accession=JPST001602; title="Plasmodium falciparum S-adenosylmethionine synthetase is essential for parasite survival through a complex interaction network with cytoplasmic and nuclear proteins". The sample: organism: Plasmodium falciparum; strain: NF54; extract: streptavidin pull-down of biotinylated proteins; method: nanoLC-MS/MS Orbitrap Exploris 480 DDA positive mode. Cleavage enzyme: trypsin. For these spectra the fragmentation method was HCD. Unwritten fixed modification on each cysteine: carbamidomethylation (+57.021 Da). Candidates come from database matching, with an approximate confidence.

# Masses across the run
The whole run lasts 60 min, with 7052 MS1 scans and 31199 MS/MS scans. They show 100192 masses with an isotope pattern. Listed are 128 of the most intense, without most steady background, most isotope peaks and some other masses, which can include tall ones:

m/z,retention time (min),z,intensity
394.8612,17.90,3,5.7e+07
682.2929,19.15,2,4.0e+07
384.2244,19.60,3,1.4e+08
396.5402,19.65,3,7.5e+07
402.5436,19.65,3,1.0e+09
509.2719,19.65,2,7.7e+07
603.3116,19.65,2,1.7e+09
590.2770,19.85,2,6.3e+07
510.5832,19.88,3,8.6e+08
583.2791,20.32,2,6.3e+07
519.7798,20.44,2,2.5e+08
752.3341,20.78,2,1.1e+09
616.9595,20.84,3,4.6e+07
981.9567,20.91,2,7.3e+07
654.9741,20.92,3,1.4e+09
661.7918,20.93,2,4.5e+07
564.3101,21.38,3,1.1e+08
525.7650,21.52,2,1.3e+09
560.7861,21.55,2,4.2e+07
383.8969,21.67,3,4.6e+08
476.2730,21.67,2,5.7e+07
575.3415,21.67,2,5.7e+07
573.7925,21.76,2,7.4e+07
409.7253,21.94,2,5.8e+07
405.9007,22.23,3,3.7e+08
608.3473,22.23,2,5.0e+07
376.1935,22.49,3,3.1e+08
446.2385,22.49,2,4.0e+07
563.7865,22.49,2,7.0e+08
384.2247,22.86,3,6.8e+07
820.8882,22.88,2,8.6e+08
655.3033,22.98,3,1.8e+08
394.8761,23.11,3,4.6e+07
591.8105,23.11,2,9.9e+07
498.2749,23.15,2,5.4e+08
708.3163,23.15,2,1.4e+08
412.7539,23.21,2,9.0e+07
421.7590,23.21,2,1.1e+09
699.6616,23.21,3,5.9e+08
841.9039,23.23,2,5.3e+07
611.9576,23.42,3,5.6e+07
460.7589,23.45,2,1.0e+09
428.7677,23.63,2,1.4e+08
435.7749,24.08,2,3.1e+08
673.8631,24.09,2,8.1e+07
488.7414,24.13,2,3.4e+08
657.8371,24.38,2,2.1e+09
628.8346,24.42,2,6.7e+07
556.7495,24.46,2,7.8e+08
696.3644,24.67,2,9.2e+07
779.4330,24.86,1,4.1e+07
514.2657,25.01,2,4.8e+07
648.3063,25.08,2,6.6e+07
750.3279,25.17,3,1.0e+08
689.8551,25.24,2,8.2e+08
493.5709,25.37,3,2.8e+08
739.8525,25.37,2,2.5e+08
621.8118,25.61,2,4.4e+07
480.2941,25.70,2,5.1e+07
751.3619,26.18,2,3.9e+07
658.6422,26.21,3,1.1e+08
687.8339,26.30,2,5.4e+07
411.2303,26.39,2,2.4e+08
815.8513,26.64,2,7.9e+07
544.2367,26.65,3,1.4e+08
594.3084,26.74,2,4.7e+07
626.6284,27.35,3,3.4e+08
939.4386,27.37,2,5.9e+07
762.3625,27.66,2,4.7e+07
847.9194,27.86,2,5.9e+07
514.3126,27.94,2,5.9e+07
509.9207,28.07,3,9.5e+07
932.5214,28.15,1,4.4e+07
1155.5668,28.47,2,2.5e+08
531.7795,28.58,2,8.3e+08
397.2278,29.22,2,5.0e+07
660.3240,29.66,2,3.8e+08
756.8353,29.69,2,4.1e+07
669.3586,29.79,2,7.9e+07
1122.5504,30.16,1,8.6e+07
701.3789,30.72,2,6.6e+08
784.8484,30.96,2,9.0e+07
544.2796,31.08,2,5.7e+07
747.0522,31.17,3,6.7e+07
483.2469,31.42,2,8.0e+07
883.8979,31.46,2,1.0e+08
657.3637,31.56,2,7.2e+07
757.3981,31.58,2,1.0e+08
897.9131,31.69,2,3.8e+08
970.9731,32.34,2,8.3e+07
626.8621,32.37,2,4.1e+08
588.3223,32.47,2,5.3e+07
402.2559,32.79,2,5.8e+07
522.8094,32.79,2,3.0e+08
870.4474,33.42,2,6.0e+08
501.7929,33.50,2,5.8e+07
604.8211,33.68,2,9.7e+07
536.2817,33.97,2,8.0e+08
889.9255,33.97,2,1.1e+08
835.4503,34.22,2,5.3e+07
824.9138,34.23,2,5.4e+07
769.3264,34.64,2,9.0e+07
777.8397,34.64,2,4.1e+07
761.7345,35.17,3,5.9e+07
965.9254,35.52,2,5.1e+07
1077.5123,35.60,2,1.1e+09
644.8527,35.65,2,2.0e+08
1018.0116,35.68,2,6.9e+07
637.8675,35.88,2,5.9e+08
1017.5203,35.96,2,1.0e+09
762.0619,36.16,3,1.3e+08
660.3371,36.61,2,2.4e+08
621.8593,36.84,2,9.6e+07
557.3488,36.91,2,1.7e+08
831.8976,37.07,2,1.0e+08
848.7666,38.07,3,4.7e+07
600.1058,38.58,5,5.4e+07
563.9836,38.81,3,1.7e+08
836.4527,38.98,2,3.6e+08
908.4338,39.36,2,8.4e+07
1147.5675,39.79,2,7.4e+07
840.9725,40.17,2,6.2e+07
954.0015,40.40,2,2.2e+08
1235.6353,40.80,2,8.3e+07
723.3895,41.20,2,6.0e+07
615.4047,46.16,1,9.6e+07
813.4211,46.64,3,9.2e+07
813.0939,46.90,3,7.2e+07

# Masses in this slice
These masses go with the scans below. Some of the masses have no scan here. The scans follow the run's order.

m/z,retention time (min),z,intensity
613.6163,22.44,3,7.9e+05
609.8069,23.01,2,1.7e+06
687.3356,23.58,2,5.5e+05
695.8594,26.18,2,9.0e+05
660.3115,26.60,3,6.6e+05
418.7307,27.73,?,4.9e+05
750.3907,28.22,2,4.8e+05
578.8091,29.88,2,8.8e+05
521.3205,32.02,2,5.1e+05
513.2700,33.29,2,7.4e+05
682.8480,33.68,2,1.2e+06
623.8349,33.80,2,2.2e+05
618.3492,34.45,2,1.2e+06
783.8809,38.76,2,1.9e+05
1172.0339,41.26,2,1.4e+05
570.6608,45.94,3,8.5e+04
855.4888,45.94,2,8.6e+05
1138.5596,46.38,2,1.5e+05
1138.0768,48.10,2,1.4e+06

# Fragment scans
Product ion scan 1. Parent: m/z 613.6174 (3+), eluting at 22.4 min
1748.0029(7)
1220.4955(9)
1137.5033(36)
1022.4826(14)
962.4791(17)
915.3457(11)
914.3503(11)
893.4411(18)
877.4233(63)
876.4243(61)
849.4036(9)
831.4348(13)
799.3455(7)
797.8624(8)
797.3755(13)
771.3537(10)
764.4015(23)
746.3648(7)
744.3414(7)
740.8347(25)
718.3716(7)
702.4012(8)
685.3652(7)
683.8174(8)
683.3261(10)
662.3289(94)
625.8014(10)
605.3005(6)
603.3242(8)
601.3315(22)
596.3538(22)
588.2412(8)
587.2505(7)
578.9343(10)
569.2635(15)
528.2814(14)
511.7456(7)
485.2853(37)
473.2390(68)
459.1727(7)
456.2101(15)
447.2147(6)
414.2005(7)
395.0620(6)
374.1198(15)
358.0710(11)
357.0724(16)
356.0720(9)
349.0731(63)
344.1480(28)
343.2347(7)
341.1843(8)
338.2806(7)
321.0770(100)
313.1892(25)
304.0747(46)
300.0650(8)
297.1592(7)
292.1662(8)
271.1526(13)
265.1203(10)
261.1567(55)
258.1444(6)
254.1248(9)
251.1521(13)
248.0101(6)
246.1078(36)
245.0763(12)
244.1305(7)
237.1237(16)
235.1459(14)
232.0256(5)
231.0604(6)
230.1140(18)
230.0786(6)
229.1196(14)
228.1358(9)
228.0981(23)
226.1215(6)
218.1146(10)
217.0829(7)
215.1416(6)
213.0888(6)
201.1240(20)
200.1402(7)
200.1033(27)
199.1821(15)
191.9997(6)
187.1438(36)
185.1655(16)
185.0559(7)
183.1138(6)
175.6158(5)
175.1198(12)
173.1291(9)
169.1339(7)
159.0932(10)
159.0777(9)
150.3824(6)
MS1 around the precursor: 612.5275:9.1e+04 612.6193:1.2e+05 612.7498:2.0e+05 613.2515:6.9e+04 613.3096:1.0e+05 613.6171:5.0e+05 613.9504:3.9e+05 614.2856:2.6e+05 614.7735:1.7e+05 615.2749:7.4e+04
What each peak is:
- y2 +NK, 261.1567
- y4 +PD, 473.2390
- y4++, 237.1237
- y5 +K, 601.3315
- y6 +Y, 764.4015
- y7 +E, 893.4411
- y7++, 447.2147
- y8 +E, 1022.4826
- y8++, 511.7456
- y9 +D, 1137.5033
- y9++, 569.2635
- y10++ +I, 625.8014
- y11++ +D, 683.3261
- y12++ +D, 740.8347
- y13++ +L, 797.3755
- b3 +SGT, 246.1078
- b12++, 683.8174
- y2-NH3, 244.1305
- y5-H2O++, 292.1662
- y7-NH3, 876.4243
- b3-H2O, 228.0981
- b4-H2O, 341.1843
- b5-H2O, 456.2101
- b8-H2O, 799.3455
- b11-H2O, 1220.4955
- a3, 218.1146
- int(LDD), 344.1480
- int(DEE), 374.1198
- int(DDID), 459.1727
- y7-NH3 isotope, 877.4233
Proposed sequence: SGTLDDIDEEYKPDNK, very high, 99%

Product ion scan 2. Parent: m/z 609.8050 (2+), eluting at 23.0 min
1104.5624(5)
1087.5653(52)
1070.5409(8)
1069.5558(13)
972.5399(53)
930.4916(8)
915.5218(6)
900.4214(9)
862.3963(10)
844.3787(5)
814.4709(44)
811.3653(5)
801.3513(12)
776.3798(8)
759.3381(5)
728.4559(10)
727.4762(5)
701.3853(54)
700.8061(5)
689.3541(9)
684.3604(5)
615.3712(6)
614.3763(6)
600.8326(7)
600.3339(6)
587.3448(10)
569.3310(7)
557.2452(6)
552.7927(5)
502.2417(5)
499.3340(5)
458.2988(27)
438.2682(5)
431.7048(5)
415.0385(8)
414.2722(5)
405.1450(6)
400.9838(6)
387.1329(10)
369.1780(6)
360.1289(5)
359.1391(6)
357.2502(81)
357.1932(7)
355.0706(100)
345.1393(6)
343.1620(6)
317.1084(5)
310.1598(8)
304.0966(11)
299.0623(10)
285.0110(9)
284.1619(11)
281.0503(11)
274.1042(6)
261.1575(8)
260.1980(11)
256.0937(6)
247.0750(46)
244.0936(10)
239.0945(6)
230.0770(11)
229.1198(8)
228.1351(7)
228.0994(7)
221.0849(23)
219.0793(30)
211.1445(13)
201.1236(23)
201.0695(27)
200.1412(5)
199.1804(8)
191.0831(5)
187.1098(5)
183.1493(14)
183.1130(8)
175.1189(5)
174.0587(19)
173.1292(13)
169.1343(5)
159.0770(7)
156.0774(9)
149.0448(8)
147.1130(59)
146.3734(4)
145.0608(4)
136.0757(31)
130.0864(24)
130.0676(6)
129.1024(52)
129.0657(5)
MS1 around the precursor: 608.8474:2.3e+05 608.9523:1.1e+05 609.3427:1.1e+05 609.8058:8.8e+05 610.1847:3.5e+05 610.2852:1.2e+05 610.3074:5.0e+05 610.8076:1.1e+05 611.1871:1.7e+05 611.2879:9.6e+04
What each peak is:
- y1 +K, 147.1130
- y2 +I, 260.1980
- y3 +P, 357.2502
- y4 +T, 458.2988
- y5 +E, 587.3448
- y6 +N, 701.3853
- y7 +L, 814.4709
- y8 +T, 915.5218
- y9 +G, 972.5399
- y10 +D, 1087.5653
- b2 +MD, 247.0750
- b3 +G, 304.0966
- b4 +T, 405.1450
- y1-H2O, 129.1024
- y1-NH3, 130.0864
- y5-H2O, 569.3310
- y6-NH3, 684.3604
- y10-H2O, 1069.5558
- y10-NH3, 1070.5409
- b4-H2O, 387.1329
- a2, 219.0793
- int(GT), 159.0770
- int(PI-CO), 183.1493
- int(LN-CO), 200.1412
- int(PI), 211.1445
- int(LN), 228.1351
- int(NE), 244.0936
- int(DGT-H2O), 256.0937
- int(DGT), 274.1042
- int(NET), 345.1393
Proposed sequence: MDGTLNETPIK, very high, 99%

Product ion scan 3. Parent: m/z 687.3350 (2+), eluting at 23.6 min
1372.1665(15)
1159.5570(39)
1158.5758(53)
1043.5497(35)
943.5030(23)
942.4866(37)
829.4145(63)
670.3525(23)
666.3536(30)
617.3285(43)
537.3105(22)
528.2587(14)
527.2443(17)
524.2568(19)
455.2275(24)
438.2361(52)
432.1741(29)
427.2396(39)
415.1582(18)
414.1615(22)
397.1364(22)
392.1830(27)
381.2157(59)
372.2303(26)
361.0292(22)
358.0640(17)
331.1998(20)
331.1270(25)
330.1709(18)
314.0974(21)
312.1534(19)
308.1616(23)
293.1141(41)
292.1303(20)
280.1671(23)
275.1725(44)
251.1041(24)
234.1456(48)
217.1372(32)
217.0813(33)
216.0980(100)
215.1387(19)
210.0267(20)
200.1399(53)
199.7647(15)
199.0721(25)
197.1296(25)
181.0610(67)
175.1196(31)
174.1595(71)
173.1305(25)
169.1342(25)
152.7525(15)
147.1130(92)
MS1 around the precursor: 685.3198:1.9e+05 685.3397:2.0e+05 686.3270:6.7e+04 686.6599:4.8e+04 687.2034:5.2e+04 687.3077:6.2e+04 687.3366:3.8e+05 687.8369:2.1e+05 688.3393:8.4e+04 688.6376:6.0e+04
What each peak is:
- y1 +K, 147.1130
- y2 +Q, 275.1725
- y3 +Y, 438.2361
- y4 +V, 537.3105
- y5 +E, 666.3536
- y6 +Y, 829.4145
- y7 +I, 942.4866
- y8 +T, 1043.5497
- y9 +D, 1158.5758
- b2 +SQ, 216.0980
- b3 +D, 331.1270
- b4 +T, 432.1741
- b2-NH3, 199.0721
- b3-NH3, 314.0974
- b4-H2O, 414.1615
- b5-H2O, 527.2443
- int(YEV), 392.1830
Proposed sequence: SQDTIYEVYQK, very high, 99%

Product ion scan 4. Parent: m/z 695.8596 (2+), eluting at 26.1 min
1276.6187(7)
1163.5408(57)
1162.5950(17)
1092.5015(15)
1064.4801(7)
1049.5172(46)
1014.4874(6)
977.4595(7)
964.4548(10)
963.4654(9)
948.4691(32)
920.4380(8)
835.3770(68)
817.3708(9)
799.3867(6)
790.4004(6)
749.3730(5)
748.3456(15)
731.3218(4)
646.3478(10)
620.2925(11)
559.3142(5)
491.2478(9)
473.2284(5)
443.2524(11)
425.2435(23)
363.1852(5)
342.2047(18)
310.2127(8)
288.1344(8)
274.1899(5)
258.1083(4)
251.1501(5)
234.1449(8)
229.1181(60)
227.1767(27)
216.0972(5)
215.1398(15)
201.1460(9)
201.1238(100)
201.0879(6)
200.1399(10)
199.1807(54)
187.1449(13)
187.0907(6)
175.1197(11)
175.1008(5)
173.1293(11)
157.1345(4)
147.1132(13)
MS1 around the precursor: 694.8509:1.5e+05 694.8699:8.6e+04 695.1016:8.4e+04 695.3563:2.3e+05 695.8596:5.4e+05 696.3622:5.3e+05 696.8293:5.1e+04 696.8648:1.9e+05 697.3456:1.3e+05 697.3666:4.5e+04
What each peak is:
- y1 +K, 147.1132
- y2 +S, 234.1449
- y3 +E, 363.1852
- y4 +Q, 491.2478
- y5 +E, 620.2925
- y6 +Q, 748.3456
- y7 +S, 835.3770
- y8 +L, 948.4691
- y9 +T, 1049.5172
- y10 +L, 1162.5950
- b2 +DI, 229.1181
- b3 +L, 342.2047
- b4 +T, 443.2524
- y4-H2O, 473.2284
- y6-NH3, 731.3218
- y7-H2O, 817.3708
- b4-H2O, 425.2435
- a2, 201.1238
- int(LT-CO), 187.1449
- int(IL-CO), 199.1807
- int(LT), 215.1398
- int(SQ), 216.0972
- int(IL), 227.1767
- int(QE), 258.1083
Proposed sequence: DILTLSQEQESK, very high, 99%

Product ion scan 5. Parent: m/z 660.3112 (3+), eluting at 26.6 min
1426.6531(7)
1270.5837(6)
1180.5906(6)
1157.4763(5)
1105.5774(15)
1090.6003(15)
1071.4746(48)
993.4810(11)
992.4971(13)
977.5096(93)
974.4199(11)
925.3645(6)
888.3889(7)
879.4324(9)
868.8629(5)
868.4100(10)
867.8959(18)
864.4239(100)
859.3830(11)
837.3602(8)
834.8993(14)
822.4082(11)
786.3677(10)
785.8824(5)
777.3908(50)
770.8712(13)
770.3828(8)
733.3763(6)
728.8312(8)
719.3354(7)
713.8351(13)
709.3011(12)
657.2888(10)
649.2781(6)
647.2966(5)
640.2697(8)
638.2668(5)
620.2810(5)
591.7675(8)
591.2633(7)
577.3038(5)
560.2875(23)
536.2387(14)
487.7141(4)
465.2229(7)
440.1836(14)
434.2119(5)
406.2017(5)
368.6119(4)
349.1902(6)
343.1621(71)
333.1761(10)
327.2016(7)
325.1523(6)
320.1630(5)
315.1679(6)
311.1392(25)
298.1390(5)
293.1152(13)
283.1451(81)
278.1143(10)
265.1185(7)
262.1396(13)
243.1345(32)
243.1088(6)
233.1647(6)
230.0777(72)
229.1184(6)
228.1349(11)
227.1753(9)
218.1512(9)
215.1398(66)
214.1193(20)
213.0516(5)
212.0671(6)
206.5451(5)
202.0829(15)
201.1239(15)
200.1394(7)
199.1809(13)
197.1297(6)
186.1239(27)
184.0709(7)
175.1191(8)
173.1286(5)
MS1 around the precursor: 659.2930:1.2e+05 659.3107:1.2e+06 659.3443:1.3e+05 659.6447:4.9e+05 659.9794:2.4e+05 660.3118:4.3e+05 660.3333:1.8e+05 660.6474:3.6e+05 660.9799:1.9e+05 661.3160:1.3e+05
What each peak is:
- y2 +AK, 218.1512
- y3 +M, 349.1902
- y5 +CE, 638.2668
- y6 +A, 709.3011
- y7 +Q, 837.3602
- y8 +H, 974.4199
- y8++, 487.7141
- y9 +P, 1071.4746
- y9++, 536.2387
- y11++ +NQ, 657.2888
- y12 +L, 1426.6531
- y12++, 713.8351
- y13++ +I, 770.3828
- y14++ +E, 834.8993
- b2 +FY, 311.1392
- b3 +E, 440.1836
- y2-H2O, 200.1394
- y2-NH3, 201.1239
- y10-H2O++, 591.2633
- a2, 283.1451
- y10-H2O++ isotope, 591.7675
Proposed sequence: FYEILNQPHQACEMAK, very high, 99%

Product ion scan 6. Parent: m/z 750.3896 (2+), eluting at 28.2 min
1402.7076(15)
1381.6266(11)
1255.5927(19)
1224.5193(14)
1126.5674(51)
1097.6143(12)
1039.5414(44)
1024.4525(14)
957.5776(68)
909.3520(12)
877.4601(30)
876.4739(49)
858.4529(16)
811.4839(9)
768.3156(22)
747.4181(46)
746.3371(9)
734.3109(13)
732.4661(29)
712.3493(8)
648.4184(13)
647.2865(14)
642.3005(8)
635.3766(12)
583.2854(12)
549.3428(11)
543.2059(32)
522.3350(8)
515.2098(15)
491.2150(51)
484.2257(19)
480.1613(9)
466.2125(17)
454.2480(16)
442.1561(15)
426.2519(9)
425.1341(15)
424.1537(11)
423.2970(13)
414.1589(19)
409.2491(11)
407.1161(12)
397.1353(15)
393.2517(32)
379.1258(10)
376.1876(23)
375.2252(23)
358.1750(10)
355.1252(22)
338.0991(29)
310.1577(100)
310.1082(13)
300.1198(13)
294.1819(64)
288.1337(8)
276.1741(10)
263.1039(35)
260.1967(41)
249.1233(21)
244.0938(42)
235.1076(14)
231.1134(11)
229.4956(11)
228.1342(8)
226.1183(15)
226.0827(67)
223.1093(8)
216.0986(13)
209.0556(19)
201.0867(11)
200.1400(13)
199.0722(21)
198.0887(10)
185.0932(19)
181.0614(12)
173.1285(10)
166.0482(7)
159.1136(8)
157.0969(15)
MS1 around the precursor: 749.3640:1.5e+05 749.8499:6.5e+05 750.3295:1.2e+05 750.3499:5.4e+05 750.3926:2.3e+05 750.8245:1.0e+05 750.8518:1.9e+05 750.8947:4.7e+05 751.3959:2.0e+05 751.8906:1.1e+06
What each peak is:
- y3 +VYK, 409.2491
- y4 +L, 522.3350
- y6 +PL, 732.4661
- y8 +PQ, 957.5776
- y12, 1402.7076
- b2 +PS, 185.0932
- b3 +D, 300.1198
- b4 +N, 414.1589
- b5 +E, 543.2059
- b7 +PQ, 768.3156
- b4-NH3, 397.1353
- a2, 157.0969
- a5, 515.2098
Proposed sequence: PSDNEPQPLLVYK, very high, 99%

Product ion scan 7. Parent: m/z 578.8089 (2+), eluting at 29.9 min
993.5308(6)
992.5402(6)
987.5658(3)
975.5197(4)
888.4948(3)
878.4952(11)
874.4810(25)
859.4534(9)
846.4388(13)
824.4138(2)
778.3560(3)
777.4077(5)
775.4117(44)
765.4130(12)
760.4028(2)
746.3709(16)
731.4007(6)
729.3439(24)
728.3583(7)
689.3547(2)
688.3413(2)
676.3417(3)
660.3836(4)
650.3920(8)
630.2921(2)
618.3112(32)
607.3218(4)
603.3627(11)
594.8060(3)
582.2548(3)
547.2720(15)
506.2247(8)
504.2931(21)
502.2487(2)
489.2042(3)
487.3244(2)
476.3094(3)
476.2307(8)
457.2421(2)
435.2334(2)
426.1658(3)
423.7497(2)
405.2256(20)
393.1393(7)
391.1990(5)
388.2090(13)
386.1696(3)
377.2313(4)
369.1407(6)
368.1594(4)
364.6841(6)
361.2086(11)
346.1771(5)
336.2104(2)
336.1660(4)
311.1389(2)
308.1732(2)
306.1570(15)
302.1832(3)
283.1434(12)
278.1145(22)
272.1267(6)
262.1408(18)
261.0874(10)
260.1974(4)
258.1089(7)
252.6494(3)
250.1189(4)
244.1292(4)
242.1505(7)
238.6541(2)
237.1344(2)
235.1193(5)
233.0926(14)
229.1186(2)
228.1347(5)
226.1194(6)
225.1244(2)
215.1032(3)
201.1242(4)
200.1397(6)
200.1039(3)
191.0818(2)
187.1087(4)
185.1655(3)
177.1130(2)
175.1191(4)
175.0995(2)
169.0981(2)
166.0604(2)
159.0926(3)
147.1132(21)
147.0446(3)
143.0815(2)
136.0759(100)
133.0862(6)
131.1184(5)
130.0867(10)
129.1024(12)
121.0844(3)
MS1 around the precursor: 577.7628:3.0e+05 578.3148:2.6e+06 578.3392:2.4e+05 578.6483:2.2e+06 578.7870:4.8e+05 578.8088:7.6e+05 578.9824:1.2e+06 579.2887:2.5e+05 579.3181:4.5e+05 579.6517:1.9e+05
What each peak is: no ion series assigned
Proposed sequence: no confident match

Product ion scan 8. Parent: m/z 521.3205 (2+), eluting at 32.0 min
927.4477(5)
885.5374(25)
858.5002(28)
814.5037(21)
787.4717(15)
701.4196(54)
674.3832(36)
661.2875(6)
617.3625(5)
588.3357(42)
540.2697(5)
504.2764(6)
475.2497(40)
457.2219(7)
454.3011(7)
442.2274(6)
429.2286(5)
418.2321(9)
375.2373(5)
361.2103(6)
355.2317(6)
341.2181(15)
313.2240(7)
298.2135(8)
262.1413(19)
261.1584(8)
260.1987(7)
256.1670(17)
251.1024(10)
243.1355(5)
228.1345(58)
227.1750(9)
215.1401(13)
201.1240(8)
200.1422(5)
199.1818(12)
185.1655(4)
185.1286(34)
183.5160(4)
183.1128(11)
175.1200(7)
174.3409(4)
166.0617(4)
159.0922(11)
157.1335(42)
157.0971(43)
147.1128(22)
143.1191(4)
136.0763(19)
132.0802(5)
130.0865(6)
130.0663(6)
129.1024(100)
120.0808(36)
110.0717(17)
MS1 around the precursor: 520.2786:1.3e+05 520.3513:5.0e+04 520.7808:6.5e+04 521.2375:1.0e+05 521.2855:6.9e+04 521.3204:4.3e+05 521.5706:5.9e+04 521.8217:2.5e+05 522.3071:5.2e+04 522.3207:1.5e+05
What each peak is:
- y1 +K, 147.1128
- y2 +D, 262.1413
- y3 +V, 361.2103
- y4 +G, 418.2321
- y5 +G, 475.2497
- y6 +I, 588.3357
- y7 +L, 701.4196
- y8 +L, 814.5037
- y9 +A, 885.5374
- b2 +GV, 157.0971
- b3 +A, 228.1345
- b4 +L, 341.2181
- b5 +L, 454.3011
- y1-NH3, 130.0865
- a2, 129.1024
- a3, 200.1422
- a4, 313.2240
- int(AL-CO), 157.1335
- int(AL), 185.1286
- int(LL-CO), 199.1818
- int(LL), 227.1750
- int(ALL), 298.2135
Proposed sequence: GVALLIGGVDK, very high, 99%

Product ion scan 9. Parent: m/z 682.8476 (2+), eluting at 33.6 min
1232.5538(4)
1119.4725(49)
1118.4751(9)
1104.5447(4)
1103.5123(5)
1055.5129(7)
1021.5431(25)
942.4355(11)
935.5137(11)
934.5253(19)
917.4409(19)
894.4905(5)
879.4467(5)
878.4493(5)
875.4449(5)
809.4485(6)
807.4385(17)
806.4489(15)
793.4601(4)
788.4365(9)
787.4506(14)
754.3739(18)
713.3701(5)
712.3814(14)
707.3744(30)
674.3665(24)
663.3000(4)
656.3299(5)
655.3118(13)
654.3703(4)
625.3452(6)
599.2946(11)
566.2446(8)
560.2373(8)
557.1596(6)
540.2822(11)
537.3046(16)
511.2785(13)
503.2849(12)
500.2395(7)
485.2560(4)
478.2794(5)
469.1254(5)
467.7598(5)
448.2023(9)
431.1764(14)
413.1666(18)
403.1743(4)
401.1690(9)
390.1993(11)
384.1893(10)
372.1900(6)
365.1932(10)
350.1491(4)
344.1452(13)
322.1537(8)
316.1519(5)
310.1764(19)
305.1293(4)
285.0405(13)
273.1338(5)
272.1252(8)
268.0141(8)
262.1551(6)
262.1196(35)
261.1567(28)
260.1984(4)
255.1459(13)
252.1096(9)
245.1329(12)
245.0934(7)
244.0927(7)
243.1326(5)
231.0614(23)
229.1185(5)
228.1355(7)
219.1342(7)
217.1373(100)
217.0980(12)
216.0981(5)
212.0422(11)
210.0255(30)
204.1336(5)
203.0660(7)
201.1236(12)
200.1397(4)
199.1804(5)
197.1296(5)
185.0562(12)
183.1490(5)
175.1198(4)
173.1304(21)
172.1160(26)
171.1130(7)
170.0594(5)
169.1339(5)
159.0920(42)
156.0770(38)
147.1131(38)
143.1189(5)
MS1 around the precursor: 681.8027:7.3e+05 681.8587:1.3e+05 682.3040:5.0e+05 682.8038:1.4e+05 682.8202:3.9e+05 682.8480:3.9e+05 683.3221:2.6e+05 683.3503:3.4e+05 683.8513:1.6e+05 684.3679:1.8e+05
What each peak is:
- y1 +K, 147.1131
- y2 +Y, 310.1764
- y4 +NI, 537.3046
- y5 +H, 674.3665
- y6 +L, 787.4506
- y7 +F, 934.5253
- y7++, 467.7598
- y8 +S, 1021.5431
- y8++, 511.2785
- b2 +DD, 231.0614
- b3 +L, 344.1452
- b4 +S, 431.1764
- b8, 942.4355
- b9 +I, 1055.5129
- b4-H2O, 413.1666
- b5-H2O, 560.2373
- a2, 203.0660
- a3, 316.1519
- int(LHN), 365.1932
- int(LHNI), 478.2794
Proposed sequence: DDLSFLHNIYK, very high, 99%

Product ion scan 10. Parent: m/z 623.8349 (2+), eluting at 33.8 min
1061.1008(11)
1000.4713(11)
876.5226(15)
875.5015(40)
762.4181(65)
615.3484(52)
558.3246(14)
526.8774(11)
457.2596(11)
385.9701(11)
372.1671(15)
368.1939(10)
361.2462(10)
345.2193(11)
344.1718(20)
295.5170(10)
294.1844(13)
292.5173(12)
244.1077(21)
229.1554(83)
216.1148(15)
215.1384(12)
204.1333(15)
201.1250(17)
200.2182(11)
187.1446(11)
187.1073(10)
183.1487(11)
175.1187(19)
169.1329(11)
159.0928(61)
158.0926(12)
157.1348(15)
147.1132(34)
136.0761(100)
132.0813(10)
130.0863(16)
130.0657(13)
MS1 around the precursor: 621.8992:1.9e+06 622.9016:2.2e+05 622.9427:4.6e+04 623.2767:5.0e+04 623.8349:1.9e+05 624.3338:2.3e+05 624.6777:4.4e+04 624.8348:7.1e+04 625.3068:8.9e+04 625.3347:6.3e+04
What each peak is:
- y1 +K, 147.1132
- y5, 558.3246
- y6 +G, 615.3484
- y7 +F, 762.4181
- y8 +L, 875.5015
- b4, 372.1671
- y1-NH3, 130.0863
- a3, 158.0926
- a4, 344.1718
- int(GPNV), 368.1939
- imm(W), 159.0928
Proposed sequence: GAGWLFGPNVTK, high, 90%

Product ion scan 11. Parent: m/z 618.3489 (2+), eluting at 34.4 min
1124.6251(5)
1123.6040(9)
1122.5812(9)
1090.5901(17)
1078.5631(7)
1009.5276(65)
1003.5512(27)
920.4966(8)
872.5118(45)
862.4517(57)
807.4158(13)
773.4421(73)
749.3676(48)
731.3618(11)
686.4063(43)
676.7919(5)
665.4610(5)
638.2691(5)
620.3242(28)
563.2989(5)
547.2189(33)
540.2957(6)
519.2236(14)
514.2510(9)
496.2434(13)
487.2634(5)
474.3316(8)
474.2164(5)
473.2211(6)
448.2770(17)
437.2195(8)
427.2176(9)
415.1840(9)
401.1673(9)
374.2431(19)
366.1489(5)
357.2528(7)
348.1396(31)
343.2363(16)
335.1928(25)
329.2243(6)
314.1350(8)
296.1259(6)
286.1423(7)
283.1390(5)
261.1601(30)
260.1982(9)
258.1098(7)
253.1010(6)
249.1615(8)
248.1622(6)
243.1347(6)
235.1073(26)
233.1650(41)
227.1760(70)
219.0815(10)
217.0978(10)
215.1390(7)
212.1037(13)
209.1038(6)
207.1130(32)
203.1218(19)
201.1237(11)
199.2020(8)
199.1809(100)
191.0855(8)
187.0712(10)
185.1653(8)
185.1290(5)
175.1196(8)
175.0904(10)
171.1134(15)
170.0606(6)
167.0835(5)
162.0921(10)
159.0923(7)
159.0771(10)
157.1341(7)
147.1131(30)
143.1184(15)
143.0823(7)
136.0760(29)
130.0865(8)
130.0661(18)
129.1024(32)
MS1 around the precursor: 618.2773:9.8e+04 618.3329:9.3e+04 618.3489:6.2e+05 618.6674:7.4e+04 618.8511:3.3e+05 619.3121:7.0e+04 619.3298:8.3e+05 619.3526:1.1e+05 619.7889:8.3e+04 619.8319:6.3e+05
What each peak is:
- y1 +K, 147.1131
- y2 +T, 248.1622
- y3 +S, 335.1928
- y4 +I, 448.2770
- y5 +D, 563.2989
- y6 +G, 620.3242
- y7 +E, 749.3676
- y8 +L, 862.4517
- y9 +F, 1009.5276
- b2 +IL, 227.1760
- b3 +F, 374.2431
- y1-H2O, 129.1024
- y1-NH3, 130.0865
- y7-H2O, 731.3618
- a2, 199.1809
- int(GDI), 286.1423
- int(LEGD), 415.1840
Proposed sequence: ILFLEGDISTK, very high, 99%
Likely co-fragmented peptide: FSMVSPDTILK/2 at m/z 619.33, with b2 235.1073, y2 260.1982, b3 366.1489, y4 474.3316, y6 686.4063, y7 773.4421, y8 872.5118, y9 1003.5512

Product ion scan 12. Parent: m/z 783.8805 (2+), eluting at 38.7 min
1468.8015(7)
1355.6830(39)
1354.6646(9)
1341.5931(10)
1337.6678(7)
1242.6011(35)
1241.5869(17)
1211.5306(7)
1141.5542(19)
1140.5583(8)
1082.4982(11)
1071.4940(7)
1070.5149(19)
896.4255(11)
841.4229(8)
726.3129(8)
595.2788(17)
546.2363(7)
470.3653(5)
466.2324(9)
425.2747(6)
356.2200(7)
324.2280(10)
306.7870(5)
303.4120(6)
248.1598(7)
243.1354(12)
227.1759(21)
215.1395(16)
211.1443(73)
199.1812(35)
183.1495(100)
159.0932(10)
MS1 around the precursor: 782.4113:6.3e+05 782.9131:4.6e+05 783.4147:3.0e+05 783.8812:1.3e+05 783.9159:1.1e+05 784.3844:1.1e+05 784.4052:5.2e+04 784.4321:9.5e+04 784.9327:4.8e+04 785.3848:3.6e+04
What each peak is:
- y5, 595.2788
- y6 +M, 726.3129
- y8 +GL, 896.4255
- y9 +W, 1082.4982
- y10 +E, 1211.5306
- b2 +IL, 227.1759
- b3 +E, 356.2200
- a2, 199.1812
- imm(W), 159.0932
Proposed sequence: ILEEWGLMGFDEK, very high, 99%

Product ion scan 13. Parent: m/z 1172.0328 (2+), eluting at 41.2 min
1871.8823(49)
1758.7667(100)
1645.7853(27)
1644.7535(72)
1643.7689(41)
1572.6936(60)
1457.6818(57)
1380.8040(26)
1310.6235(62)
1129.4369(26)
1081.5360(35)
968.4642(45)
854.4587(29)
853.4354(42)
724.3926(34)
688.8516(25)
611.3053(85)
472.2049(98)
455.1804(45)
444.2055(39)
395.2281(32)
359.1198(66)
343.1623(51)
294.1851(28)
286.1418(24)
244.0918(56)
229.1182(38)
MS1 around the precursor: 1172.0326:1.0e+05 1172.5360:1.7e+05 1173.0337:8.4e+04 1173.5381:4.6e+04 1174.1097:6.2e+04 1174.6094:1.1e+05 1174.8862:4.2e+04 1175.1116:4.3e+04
What each peak is:
- y2 +FK, 294.1851
- y3 +T, 395.2281
- y5 +SE, 611.3053
- y6 +L, 724.3926
- y7 +E, 853.4354
- y8 +D, 968.4642
- y9 +L, 1081.5360
- y11 +ND, 1310.6235
- y12 +F, 1457.6818
- y13 +D, 1572.6936
- y14 +A, 1643.7689
- y15 +D, 1758.7667
- y16 +L, 1871.8823
- b2 +ID, 229.1182
- b3 +N, 343.1623
- b4 +E, 472.2049
- b4-NH3, 455.1804
- int(NE), 244.0918
- int(DNE), 359.1198
Proposed sequence: IDNELDADFNDLDELSETFK, very high, 99%

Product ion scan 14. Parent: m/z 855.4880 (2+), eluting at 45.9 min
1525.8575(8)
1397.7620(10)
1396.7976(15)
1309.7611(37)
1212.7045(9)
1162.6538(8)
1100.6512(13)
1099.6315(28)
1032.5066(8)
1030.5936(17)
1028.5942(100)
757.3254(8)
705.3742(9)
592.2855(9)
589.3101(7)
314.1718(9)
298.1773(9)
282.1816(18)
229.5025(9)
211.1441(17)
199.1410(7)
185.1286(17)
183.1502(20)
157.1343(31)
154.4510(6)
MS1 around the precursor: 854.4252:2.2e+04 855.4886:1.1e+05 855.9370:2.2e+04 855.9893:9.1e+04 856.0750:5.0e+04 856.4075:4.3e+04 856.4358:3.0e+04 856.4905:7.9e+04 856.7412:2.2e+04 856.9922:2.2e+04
What each peak is:
- y5, 592.2855
- y6 +I, 705.3742
- y9 +PIL, 1028.5942
- y10 +A, 1099.6315
- y11 +L, 1212.7045
- y12 +P, 1309.7611
- y13 +S, 1396.7976
- y14 +E, 1525.8575
- b2 +AI, 185.1286
- b3 +E, 314.1718
- a2, 157.1343
- int(PL-CO), 183.1502
- int(PL), 211.1441
- int(PLA), 282.1816
- int(SPL), 298.1773
Proposed sequence: AIESPLAPILIMATNR, very high, 99%

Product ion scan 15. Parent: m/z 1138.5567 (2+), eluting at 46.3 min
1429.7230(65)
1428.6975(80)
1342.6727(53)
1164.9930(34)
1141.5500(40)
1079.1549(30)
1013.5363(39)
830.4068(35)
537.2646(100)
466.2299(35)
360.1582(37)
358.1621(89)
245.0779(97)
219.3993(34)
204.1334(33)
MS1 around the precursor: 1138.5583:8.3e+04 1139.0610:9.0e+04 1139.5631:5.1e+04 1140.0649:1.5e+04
What each peak is:
- y2 +GK, 204.1334
- y4 +FD, 466.2299
- y5 +A, 537.2646
- y10, 1141.5500
- y13 +SSL, 1428.6975
- b2 +DE, 245.0779
- b3 +I, 358.1621
Proposed sequence: DEIFETISSLEFNTIAFDGK, high, 90%

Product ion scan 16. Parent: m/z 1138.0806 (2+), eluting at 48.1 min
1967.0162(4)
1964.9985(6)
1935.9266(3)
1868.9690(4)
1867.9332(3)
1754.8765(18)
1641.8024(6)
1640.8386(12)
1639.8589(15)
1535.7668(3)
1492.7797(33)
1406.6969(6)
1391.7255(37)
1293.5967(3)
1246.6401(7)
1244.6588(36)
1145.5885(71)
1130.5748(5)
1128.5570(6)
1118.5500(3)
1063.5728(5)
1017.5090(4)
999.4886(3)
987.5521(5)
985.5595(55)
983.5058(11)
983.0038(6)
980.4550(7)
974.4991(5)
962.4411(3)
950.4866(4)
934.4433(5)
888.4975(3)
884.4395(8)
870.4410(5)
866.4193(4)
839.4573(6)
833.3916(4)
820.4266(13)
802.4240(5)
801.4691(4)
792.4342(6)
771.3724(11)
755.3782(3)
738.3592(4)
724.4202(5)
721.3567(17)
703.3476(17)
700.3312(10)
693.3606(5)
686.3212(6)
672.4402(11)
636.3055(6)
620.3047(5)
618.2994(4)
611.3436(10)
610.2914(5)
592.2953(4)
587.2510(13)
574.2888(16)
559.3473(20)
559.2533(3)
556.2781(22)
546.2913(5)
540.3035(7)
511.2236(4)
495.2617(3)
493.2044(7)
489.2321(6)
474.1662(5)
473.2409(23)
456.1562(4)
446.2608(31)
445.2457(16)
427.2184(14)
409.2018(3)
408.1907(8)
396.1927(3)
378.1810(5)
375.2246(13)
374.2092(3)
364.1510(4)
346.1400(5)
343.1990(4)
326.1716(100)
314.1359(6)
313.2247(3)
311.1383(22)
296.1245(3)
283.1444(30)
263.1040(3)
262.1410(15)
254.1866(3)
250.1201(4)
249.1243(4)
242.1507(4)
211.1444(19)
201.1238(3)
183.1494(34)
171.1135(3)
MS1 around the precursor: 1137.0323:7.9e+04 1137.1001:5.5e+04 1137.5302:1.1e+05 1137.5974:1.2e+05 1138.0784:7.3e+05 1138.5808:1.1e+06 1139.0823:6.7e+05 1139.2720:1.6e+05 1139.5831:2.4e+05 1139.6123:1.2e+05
What each peak is:
- y2 +DK, 262.1410
- y3 +L, 375.2246
- y4 +A, 446.2608
- y5 +I, 559.3473
- y6 +I, 672.4402
- y7 +E, 801.4691
- y8 +S, 888.4975
- y9 +P, 985.5595
- y10 +C, 1145.5885
- y11 +V, 1244.6588
- y12 +F, 1391.7255
- y13 +T, 1492.7797
- y14 +F, 1639.8589
- y14++, 820.4266
- y15 +D, 1754.8765
- y16 +L, 1867.9332
- y17 +P, 1964.9985
- y17++, 983.0038
- b2 +FY, 311.1383
- b3 +P, 408.1907
- b5 +LD, 636.3055
- b9, 1130.5748
- y10-NH3, 1128.5570
- y17-NH3++, 974.4991
- b5-H2O, 618.2994
- b7-H2O, 866.4193
- a2, 283.1444
- int(PL-CO), 183.1494
- int(PL), 211.1444
- int(FT), 249.1243
- int(DF), 263.1040
- int(PSE-H2O), 296.1245
- int(PSE), 314.1359
- int(PLD), 326.1716
- int(DFT-H2O), 346.1400
- int(DFT), 364.1510
- int(YPL), 374.2092
- int(FTF-H2O), 378.1810
- int(FTF), 396.1927
- int(PSEI), 427.2184
- int(PLDF), 473.2409
- int(CPSE), 474.1662
- int(YPLD), 489.2321
- int(FTFV), 495.2617
- int(DFTF), 511.2236
- int(PSEII), 540.3035
- int(PLDFT), 574.2888
- int(PSEIIA), 611.3436
- int(PLDFTF), 721.3567
- y17++ isotope, 983.5058
Proposed sequence: FYPLDFTFVCPSEIIALDK, very high, 99%

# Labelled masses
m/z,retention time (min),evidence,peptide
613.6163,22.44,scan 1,SGTLDDIDEEYKPDNK
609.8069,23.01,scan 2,MDGTLNETPIK
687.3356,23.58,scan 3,SQDTIYEVYQK
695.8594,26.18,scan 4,DILTLSQEQESK
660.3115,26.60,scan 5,FYEILNQPHQACEMAK
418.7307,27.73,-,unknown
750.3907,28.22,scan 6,PSDNEPQPLLVYK
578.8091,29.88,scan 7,unknown
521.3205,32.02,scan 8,GVALLIGGVDK
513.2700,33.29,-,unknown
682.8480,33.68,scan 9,DDLSFLHNIYK
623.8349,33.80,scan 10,GAGWLFGPNVTK
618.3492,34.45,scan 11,ILFLEGDISTK
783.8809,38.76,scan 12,ILEEWGLMGFDEK
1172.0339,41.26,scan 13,IDNELDADFNDLDELSETFK
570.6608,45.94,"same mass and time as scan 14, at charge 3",AIESPLAPILIMATNR
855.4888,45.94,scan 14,AIESPLAPILIMATNR
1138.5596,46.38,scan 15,DEIFETISSLEFNTIAFDGK
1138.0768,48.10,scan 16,FYPLDFTFVCPSEIIALDK